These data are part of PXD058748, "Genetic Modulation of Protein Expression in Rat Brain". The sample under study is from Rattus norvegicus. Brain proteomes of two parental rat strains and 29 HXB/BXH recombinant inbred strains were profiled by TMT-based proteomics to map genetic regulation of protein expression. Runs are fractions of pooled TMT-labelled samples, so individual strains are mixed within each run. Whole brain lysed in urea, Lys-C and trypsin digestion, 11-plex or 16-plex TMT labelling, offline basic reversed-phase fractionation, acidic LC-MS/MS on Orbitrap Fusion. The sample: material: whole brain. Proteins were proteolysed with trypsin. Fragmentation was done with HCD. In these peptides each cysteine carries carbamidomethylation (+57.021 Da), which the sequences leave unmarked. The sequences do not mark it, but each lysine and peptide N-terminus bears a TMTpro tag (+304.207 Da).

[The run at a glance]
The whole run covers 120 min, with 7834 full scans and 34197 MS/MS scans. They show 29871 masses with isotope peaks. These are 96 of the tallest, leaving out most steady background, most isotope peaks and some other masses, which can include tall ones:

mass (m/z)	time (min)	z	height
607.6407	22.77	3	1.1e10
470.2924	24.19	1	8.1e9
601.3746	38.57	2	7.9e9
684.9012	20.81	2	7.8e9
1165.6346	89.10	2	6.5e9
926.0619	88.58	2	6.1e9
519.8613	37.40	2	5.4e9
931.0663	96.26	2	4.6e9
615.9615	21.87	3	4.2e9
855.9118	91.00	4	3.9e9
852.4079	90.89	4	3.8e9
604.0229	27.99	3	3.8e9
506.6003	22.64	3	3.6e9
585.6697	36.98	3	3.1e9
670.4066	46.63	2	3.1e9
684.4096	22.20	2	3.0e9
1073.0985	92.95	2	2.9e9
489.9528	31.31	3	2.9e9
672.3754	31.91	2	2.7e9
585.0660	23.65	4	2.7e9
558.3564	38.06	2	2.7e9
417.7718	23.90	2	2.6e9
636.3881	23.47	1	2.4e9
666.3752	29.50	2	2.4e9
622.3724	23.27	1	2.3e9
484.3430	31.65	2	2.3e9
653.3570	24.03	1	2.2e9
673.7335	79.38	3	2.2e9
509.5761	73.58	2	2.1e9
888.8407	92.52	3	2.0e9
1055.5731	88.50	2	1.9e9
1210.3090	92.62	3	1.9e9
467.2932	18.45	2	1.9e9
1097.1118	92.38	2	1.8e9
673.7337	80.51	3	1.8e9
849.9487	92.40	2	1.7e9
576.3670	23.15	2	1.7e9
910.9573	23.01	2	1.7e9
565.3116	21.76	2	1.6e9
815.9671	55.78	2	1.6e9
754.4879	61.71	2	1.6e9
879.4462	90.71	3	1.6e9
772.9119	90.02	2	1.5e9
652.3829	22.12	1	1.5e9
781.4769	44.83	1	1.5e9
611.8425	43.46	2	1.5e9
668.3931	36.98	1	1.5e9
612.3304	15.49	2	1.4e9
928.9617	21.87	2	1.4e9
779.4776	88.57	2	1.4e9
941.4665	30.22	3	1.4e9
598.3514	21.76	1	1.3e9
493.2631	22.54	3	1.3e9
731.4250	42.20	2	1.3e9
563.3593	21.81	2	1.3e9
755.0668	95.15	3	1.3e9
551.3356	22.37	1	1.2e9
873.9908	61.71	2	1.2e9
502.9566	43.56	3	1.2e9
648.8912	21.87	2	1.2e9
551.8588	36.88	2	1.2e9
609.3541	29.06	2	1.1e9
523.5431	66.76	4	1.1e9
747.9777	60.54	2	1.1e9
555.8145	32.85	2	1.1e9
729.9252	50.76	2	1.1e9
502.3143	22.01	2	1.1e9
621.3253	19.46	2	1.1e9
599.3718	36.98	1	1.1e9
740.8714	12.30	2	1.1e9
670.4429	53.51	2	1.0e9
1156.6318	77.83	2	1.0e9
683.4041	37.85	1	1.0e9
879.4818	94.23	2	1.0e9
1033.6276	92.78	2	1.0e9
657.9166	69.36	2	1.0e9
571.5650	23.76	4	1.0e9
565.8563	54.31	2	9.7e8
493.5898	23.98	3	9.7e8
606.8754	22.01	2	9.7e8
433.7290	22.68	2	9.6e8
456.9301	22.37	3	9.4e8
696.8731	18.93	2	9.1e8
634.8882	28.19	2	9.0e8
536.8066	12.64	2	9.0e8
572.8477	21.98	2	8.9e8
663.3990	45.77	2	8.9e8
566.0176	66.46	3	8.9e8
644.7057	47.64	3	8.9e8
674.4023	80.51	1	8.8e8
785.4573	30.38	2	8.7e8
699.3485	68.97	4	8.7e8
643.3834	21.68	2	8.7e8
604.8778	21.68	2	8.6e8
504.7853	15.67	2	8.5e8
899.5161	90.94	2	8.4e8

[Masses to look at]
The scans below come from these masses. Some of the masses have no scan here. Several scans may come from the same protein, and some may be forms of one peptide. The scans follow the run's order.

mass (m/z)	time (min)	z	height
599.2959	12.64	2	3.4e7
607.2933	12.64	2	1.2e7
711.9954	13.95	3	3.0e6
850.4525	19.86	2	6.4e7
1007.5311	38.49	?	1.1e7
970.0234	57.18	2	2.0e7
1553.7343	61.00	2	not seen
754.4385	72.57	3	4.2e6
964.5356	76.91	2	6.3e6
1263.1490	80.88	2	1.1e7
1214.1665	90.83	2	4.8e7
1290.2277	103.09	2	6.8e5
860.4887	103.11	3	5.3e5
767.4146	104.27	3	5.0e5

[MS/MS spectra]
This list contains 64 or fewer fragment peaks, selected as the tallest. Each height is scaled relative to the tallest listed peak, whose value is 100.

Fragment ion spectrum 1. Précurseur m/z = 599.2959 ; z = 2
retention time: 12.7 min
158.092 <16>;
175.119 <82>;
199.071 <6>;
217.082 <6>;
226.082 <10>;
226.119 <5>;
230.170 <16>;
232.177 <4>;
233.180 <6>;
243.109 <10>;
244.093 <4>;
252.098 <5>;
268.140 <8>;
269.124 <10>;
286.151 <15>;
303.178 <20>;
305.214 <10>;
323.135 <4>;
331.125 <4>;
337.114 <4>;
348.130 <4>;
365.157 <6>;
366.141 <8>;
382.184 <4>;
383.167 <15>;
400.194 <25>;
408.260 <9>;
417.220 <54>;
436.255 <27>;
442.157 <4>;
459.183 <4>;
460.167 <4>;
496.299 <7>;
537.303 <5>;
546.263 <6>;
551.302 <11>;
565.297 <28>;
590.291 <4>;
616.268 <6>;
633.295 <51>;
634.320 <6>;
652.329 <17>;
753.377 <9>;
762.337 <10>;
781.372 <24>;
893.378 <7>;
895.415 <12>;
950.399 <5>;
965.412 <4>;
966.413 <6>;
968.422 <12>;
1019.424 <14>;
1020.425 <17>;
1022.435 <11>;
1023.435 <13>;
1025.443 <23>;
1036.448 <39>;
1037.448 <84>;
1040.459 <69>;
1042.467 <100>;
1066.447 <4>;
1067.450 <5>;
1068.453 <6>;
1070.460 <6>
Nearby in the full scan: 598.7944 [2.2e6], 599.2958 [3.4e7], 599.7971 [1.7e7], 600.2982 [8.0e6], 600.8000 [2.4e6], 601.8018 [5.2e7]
Best match: MESENQR [very high, 99%]
Peaks accounted for: 158.092 y1-NH3+, 175.119 y1+, 199.071 int(ES-H2O), 217.082 int(ES), 226.082 int(EN-H2O), 243.109 int(NQ), 244.093 int(EN), 286.151 y2-NH3+, 303.178 y2+, 305.214 cleaved tag, 331.125 int(SEN), 400.194 y3-NH3+, 408.260 a1+, 417.220 y3+, 436.255 b1+, 459.183 int(SENQ), 460.167 int(ESEN), 537.303 a2+, 546.263 y4+, 565.297 b2+, 590.291 precursor-H2O++, 616.268 y5-NH3+, 633.295 y5+, 634.320 b3-H2O+, 652.329 b3+, 753.377 a4+, 762.337 y6+, 781.372 b4+, 895.415 b5+

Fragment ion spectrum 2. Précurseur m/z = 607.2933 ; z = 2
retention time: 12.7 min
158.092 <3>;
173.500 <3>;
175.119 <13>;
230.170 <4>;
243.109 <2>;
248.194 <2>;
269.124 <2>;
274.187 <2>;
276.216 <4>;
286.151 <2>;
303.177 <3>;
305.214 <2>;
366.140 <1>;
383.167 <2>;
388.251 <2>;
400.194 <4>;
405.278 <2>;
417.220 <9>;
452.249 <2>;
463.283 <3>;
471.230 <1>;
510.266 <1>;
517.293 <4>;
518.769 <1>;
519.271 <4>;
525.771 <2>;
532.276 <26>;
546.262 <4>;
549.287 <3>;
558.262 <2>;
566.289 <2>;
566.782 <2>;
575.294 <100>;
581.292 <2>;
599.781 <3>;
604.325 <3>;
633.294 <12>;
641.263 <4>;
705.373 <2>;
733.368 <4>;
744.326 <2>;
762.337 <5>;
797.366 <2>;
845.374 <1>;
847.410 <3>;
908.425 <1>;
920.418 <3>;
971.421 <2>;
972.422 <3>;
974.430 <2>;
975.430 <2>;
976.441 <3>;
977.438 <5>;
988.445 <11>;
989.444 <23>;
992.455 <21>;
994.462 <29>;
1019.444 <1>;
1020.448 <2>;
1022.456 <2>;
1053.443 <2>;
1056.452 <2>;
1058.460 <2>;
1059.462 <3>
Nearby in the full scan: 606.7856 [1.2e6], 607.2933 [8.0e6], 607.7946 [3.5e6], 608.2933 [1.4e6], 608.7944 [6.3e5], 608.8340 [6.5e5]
Compared with scan 1, the neutral mass is about 15.99 Da heavier. Shared peaks include that scan's y1+, y2+, y3+, y4+, y5+ and y6+. Shifted by that mass: that scan's b1+ to 452.249, b2+ to 581.292, b4+ to 797.366.
Best match: M(ox)ESENQR [very high, 99%]
Peaks accounted for: 158.092 y1-NH3+, 175.119 y1+, 286.151 y2-NH3+, 303.177 y2+, 305.214 cleaved tag, 400.194 y3-NH3+, 417.220 y3+, 452.249 b1+, 517.293 b2-CH4SO+, 546.262 y4+, 575.294 precursor-CH4SO++, 581.292 b2+, 604.325 b3-CH4SO+, 633.294 y5+, 733.368 b4-CH4SO+, 744.326 y6-H2O+, 762.337 y6+, 797.366 b4+, 847.410 b5-CH4SO+

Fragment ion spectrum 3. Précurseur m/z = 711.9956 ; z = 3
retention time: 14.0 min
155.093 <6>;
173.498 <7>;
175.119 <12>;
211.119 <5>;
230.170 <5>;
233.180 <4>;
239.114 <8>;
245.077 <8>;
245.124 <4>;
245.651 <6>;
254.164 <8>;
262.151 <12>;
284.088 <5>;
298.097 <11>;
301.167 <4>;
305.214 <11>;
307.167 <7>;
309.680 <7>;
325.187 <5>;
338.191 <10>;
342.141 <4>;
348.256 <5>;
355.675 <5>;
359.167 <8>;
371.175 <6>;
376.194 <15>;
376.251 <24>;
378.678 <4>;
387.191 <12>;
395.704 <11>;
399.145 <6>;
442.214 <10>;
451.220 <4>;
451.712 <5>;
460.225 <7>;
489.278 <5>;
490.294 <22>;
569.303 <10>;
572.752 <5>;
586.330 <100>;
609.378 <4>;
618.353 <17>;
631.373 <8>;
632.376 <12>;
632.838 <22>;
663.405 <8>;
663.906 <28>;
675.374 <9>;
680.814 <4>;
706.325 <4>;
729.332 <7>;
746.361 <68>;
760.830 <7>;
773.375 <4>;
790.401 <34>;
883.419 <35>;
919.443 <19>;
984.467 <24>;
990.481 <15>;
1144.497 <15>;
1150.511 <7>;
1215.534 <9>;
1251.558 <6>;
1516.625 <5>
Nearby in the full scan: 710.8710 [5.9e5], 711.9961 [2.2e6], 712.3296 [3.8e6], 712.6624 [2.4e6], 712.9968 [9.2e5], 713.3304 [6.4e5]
Best match: ANQGDEACTHCPINSR [very high, 99%]
Peaks accounted for: 175.119 y1+, 211.119 int(TH-CO), 239.114 int(TH), 245.077 int(DE), 245.124 y2-NH3+, 262.151 y2+, 298.097 int(HC), 305.214 cleaved tag, 325.187 int(PIN), 348.256 a1+, 359.167 y3-NH3+, 371.175 int(CPI), 376.194 y3+, 376.251 b1+, 399.145 int(CTH), 442.214 y7++, 489.278 y4+, 490.294 b2+, 569.303 y5-NH3+, 572.752 y9++, 586.330 y5+, 618.353 b3+, 675.374 b4+, 706.325 precursor-NH3+++, 729.332 y6-NH3+, 746.361 y6+, 773.375 b5-NH3+, 790.401 b5+, 883.419 y7+, 919.443 b6+, 984.467 y8+, 990.481 b7+, 1144.497 y9+, 1150.511 b8+, 1215.534 y10+, 1251.558 b9+, 1516.625 y13+

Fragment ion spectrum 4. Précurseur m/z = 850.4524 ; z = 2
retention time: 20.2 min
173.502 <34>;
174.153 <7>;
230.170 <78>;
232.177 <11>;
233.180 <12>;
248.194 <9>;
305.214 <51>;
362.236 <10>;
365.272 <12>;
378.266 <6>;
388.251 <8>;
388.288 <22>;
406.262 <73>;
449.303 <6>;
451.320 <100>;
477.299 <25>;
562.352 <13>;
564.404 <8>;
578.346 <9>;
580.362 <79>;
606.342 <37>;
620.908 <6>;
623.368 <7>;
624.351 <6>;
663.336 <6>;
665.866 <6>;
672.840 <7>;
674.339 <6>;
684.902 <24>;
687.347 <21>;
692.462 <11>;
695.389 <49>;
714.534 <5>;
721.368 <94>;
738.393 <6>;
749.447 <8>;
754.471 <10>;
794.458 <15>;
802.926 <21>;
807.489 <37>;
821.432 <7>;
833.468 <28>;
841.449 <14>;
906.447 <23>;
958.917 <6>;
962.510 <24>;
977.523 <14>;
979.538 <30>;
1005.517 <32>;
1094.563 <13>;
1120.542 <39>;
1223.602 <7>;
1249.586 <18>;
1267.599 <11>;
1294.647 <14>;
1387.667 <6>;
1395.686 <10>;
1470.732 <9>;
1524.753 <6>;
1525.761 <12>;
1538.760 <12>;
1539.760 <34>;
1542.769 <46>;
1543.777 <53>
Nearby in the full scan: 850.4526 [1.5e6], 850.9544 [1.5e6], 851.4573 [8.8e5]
Best match: TAEDQGVDEK [very high, 99%]
Peaks accounted for: 305.214 cleaved tag, 378.266 a1+, 406.262 b1+, 449.303 a2+, 451.320 y1+, 477.299 b2+, 562.352 y2-H2O+, 578.346 a3+, 580.362 y2+, 606.342 b3+, 695.389 y3+, 721.368 b4+, 794.458 y4+, 833.468 y5-H2O+, 841.449 precursor-H2O++, 906.447 b6+, 962.510 y6-NH3+, 977.523 a7+, 979.538 y6+, 1005.517 b7+, 1094.563 y7+, 1120.542 b8+, 1223.602 y8+, 1249.586 b9+, 1294.647 y9+

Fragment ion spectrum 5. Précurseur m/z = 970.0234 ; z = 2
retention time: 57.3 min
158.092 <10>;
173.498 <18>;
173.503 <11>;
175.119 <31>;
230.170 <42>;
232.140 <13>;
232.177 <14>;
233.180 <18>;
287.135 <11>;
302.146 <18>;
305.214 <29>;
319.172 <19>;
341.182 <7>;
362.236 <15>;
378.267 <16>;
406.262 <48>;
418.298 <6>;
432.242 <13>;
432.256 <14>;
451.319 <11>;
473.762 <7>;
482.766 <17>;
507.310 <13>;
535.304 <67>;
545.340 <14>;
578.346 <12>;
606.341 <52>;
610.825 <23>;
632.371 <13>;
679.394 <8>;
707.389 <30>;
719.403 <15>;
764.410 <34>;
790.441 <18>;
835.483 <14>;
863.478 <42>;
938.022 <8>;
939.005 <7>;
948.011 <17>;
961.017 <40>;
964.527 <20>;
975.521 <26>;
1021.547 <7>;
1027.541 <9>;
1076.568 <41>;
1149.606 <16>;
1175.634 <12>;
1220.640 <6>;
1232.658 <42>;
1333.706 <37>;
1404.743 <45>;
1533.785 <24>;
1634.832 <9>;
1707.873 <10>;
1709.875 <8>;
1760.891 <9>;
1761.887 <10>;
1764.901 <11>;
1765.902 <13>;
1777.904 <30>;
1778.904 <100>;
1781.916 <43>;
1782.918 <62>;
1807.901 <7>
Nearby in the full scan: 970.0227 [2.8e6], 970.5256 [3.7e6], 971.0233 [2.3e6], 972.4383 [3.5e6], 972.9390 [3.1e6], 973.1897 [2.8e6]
Best match: TEATGVTGQASSLLSGR [very high, 99%]
Peaks accounted for: 158.092 y1-NH3+, 175.119 y1+, 232.140 y2+, 287.135 int(TGQ), 302.146 y3-NH3+, 305.214 cleaved tag, 319.172 y3+, 378.267 a1+, 406.262 b1+, 432.256 y4+, 507.310 a2+, 535.304 b2+, 545.340 y5+, 578.346 a3+, 606.341 b3+, 632.371 y6+, 679.394 a4+, 707.389 b4+, 719.403 y7+, 764.410 b5+, 790.441 y8+, 835.483 a6+, 863.478 b6+, 961.017 precursor-H2O++, 964.527 b7+, 975.521 y10+, 1021.547 b8+, 1076.568 y11+, 1149.606 b9+, 1175.634 y12+, 1220.640 b10+, 1232.658 y13+, 1333.706 y14+, 1404.743 y15+, 1533.785 y16+

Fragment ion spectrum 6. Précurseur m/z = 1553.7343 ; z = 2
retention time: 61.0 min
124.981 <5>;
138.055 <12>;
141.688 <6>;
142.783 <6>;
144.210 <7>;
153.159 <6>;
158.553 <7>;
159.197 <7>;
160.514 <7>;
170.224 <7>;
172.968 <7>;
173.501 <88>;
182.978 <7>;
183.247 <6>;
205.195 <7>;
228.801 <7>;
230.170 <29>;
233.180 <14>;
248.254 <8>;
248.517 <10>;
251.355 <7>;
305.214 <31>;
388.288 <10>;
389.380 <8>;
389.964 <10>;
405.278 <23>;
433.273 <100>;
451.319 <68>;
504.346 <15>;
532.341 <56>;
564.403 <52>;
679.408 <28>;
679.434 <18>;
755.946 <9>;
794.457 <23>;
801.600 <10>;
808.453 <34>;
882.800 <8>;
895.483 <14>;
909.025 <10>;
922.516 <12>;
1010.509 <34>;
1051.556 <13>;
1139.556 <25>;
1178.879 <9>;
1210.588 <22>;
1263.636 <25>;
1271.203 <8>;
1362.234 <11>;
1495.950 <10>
Best match: QVFESDEAPDGNSYPDEQDDLK [very high, 99%]
Peaks accounted for: 305.214 cleaved tag, 405.278 a1+, 433.273 b1+, 451.319 y1+, 504.346 a2+, 532.341 b2+, 564.403 y2+, 679.408 b3+, 679.434 y3+, 794.457 y4+, 808.453 b4+, 895.483 b5+, 922.516 y5+, 1010.509 b6+, 1051.556 y6+, 1139.556 b7+, 1210.588 b8+, 1263.636 y8+

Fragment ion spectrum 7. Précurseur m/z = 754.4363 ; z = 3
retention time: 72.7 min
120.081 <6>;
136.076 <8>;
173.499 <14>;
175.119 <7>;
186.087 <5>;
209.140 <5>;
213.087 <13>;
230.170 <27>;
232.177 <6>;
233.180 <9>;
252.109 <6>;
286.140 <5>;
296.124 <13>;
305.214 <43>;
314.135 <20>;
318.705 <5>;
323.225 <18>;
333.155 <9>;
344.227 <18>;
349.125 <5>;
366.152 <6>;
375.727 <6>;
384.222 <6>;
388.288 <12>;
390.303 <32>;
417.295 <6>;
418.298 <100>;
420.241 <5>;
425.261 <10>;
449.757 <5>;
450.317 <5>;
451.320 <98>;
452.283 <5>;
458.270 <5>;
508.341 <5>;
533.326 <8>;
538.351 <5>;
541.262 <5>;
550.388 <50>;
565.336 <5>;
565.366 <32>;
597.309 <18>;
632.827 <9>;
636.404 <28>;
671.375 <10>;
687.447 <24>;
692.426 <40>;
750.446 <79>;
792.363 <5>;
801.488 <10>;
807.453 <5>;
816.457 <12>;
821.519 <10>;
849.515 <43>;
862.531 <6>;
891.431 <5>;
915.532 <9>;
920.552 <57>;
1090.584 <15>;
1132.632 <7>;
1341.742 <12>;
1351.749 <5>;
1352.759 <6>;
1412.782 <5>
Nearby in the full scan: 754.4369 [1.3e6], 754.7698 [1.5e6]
Best match: IFANVAPDTINNHVK [very high, 99%]
Peaks accounted for: 120.081 immonium F, 186.087 int(AN), 213.087 int(PD), 252.109 int(NH), 296.124 int(PDT-H2O), 305.214 cleaved tag, 314.135 int(PDT), 333.155 int(FAN), 344.227 y3++, 366.152 int(NNH), 390.303 a1+, 418.298 b1+, 449.757 y5-NH3++, 451.320 y1+, 458.270 y5++, 541.262 int(PDTIN), 550.388 y2+, 565.336 y7++, 565.366 b2+, 636.404 b3+, 671.375 y9++, 687.447 y3+, 750.446 b4+, 801.488 y4+, 821.519 a5+, 849.515 b5+, 915.532 y5+, 920.552 b6+, 1132.632 b8+, 1341.742 y9+, 1412.782 y10+

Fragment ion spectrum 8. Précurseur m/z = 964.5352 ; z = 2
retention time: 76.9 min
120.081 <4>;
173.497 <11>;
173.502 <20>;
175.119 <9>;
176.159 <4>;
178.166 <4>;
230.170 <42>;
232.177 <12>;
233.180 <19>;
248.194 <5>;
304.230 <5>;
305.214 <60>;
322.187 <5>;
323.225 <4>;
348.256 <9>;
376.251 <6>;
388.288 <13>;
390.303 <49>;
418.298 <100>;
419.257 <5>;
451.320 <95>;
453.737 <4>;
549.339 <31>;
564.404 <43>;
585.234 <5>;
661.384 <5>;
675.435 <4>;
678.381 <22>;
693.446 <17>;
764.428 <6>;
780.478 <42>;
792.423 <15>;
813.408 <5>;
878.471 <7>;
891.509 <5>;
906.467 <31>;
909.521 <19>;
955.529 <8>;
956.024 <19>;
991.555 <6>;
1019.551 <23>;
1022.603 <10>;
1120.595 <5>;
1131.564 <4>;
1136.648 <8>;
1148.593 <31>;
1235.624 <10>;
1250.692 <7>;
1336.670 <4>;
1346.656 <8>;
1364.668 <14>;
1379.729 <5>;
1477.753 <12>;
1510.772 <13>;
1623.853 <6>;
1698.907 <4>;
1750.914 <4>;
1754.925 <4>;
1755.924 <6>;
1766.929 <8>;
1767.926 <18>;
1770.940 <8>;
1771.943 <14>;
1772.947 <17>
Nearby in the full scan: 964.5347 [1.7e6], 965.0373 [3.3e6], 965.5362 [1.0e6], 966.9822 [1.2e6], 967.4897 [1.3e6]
Best match: IMENNLESELK [very high, 99%]
Peaks accounted for: 305.214 cleaved tag, 390.303 a1+, 418.298 b1+, 451.320 y1+, 549.339 b2+, 564.404 y2+, 675.435 y3-H2O+, 678.381 b3+, 693.446 y3+, 764.428 a4+, 780.478 y4+, 792.423 b4+, 878.471 a5+, 891.509 y5-H2O+, 906.467 b5+, 909.521 y5+, 955.529 precursor-H2O++, 956.024 precursor-NH3++, 991.555 a6+, 1019.551 b6+, 1022.603 y6+, 1120.595 a7+, 1131.564 b7-NH3+, 1136.648 y7+, 1148.593 b7+, 1235.624 b8+, 1250.692 y8+, 1336.670 a9+, 1346.656 b9-H2O+, 1364.668 b9+, 1379.729 y9+, 1477.753 b10+, 1510.772 y10+

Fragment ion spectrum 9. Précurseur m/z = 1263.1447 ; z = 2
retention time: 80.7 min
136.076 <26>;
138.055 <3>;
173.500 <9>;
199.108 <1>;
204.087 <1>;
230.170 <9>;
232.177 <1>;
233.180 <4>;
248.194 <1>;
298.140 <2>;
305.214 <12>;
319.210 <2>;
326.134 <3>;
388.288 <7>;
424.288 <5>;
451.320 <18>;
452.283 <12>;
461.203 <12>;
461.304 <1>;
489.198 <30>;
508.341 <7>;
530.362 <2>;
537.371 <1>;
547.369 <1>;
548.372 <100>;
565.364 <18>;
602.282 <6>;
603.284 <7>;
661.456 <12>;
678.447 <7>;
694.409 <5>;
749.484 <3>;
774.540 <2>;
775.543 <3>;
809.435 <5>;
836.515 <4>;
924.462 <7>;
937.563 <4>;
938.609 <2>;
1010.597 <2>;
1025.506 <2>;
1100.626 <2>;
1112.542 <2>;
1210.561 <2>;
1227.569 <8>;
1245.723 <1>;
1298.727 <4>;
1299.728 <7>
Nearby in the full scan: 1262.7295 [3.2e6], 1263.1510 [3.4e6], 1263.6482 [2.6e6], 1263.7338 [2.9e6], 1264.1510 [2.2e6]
Best match: FLEDDTSDPTYTSALGGK [very high, 99%]
Peaks accounted for: 136.076 immonium Y, 305.214 cleaved tag, 424.288 a1+, 451.320 y1+, 452.283 b1+, 508.341 y2+, 537.371 a2+, 565.364 b2+, 678.447 y4+, 694.409 b3+, 749.484 y5+, 809.435 b4+, 836.515 y6+, 924.462 b5+, 937.563 y7+, 1025.506 b6+, 1100.626 y8+, 1112.542 b7+, 1227.569 b8+, 1298.727 y10+, 1299.728 y10+ isotope

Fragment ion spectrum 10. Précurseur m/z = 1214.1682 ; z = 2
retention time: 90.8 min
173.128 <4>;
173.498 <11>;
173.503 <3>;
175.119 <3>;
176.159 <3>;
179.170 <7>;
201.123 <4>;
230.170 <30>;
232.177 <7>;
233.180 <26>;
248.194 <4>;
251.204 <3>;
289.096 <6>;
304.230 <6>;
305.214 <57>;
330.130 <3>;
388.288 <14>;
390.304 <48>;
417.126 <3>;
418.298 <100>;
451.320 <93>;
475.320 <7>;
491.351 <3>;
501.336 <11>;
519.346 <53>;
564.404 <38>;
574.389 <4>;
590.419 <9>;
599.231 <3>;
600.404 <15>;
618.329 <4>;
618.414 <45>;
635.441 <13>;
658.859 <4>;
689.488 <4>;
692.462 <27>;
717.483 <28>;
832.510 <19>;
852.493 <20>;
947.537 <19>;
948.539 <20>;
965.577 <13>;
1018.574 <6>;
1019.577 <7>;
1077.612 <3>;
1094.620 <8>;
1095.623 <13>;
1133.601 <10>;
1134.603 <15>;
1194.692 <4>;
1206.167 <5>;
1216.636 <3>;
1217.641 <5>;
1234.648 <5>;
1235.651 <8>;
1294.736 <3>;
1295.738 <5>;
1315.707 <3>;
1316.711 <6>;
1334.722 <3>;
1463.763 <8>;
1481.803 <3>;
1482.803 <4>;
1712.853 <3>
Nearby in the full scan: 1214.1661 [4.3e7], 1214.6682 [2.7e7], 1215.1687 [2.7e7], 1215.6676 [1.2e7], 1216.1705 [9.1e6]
Best match: ITVVDDADTVELCGALK [very high, 99%]
Peaks accounted for: 173.128 int(TV-CO), 201.123 int(TV), 289.096 int(CGA), 305.214 cleaved tag, 330.130 int(VDD), 390.304 a1+, 417.126 int(DDAD), 418.298 b1+, 451.320 y1+, 491.351 a2+, 501.336 b2-H2O+, 519.346 b2+, 564.404 y2+, 590.419 a3+, 600.404 b3-H2O+, 618.414 b3+, 635.441 y3+, 689.488 a4+, 692.462 y4+, 717.483 b4+, 832.510 b5+, 852.493 y5+, 947.537 b6+, 948.539 b6+ isotope, 965.577 y6+, 1018.574 b7+, 1019.577 b7+ isotope, 1094.620 y7+, 1133.601 b8+, 1216.636 b9-H2O+, 1217.641 b9-H2O+ isotope, 1234.648 b9+, 1235.651 b9+ isotope, 1294.736 y9+, 1295.738 y9+ isotope, 1315.707 b10-H2O+, 1463.763 y11-NH3+

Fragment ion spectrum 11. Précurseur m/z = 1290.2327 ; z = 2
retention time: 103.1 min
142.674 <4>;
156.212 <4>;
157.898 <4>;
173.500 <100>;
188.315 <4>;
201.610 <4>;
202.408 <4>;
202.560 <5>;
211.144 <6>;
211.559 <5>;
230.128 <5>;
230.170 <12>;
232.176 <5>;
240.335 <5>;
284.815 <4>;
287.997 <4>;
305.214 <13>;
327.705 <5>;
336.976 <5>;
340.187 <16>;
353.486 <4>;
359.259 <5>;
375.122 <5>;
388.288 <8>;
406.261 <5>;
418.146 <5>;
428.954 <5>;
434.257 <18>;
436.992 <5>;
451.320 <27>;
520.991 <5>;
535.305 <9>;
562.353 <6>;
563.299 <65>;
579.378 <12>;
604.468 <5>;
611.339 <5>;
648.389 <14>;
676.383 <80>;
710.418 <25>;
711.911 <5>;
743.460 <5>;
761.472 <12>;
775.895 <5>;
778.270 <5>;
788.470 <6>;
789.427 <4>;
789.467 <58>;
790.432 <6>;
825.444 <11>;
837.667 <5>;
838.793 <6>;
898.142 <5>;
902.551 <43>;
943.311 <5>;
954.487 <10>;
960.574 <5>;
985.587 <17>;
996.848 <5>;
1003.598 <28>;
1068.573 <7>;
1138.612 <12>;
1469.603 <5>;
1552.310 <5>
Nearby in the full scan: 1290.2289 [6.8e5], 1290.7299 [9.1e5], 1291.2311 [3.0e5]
Best match: EEIILTPIEVAIEDMQK [very high, 99%]
Peaks accounted for: 211.144 int(PI), 305.214 cleaved tag, 340.187 int(PIE), 406.261 a1+, 434.257 b1+, 451.320 y1+, 535.305 a2+, 562.353 y2-NH3+, 563.299 b2+, 579.378 y2+, 648.389 a3+, 676.383 b3+, 710.418 y3+, 761.472 a4+, 789.467 b4+, 825.444 y4+, 902.551 b5+, 954.487 y5+, 985.587 b6-H2O+, 1003.598 b6+, 1138.612 y7+

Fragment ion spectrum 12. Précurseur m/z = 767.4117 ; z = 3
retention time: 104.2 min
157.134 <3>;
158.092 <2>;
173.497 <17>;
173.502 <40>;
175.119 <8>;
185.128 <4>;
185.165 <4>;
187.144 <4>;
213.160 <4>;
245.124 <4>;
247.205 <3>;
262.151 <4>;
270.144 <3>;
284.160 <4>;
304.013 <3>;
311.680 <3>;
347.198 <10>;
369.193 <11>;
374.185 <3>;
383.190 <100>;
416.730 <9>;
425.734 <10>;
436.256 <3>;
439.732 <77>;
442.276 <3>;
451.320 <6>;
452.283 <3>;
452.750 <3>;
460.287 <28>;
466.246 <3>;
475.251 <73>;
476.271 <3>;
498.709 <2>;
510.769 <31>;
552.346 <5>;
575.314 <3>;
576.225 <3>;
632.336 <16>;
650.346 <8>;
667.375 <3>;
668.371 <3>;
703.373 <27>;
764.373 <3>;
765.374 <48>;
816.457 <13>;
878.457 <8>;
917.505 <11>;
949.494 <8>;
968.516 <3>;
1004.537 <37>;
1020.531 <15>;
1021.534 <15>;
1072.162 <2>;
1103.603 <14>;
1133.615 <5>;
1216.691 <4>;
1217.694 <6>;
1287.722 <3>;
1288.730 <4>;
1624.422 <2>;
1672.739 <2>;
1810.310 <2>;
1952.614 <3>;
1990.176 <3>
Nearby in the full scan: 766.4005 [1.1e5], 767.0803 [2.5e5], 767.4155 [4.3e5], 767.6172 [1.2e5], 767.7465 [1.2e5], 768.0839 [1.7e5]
Best match: FM(ox)DDIAALVSTIAGDVVSR [very high, 99%]
Peaks accounted for: 158.092 y1-NH3+, 175.119 y1+, 245.124 y2-NH3+, 262.151 y2+, 442.276 y4-H2O+, 452.283 b1+, 460.287 y4+, 575.314 y5+, 632.336 y6+, 650.346 b3-CH4SO+, 703.373 y7+, 765.374 b4-CH4SO+, 816.457 y8+, 878.457 b5-CH4SO+, 917.505 y9+, 949.494 b6-CH4SO+, 1004.537 y10+, 1020.531 b7-CH4SO+, 1021.534 b7-CH4SO+ isotope, 1103.603 y11+, 1133.615 b8-CH4SO+, 1216.691 y12+, 1217.694 y12+ isotope, 1287.722 y13+, 1288.730 y13+ isotope

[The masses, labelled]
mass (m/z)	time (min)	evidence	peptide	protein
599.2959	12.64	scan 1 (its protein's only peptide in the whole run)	MESENQR	Chchd3 (rests on one peptide)
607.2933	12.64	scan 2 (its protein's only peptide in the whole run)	M(ox)ESENQR	Chchd3 (rests on one peptide)
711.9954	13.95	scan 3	ANQGDEACTHCPINSR	Ephb2
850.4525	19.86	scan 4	TAEDQGVDEK	Gnal
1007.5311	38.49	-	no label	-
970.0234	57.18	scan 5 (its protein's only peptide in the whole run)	TEATGVTGQASSLLSGR	Col18a1 (rests on one peptide)
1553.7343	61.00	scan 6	QVFESDEAPDGNSYPDEQDDLK	Dock7
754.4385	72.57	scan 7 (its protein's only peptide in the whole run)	IFANVAPDTINNHVK	Nrbp1 (rests on one peptide)
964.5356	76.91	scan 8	IMENNLESELK	Dock7
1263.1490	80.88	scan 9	FLEDDTSDPTYTSALGGK	Ephb2
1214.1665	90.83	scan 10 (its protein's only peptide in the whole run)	ITVVDDADTVELCGALK	Gpd1l (rests on one peptide)
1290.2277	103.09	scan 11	EEIILTPIEVAIEDMQK	Dock7
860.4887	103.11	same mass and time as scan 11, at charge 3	EEIILTPIEVAIEDMQK	Dock7
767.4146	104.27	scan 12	FM(ox)DDIAALVSTIAGDVVSR	Dock7

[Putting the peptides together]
- Scans 3 and 9: 2 peptides of receptor protein-tyrosine kinase (Ephb2, F1MAJ0). These scans cover residues 391-406 and 884-901 of its 1100 residues.
- Scans 6, 8, 11 and 12: 4 peptides of Dedicator of cytokinesis 7 (Dock7, A0A8I6ACL2). These scans cover residues 156-177, 761-771, 1040-1058 and 1977-1993 of its 2131 residues.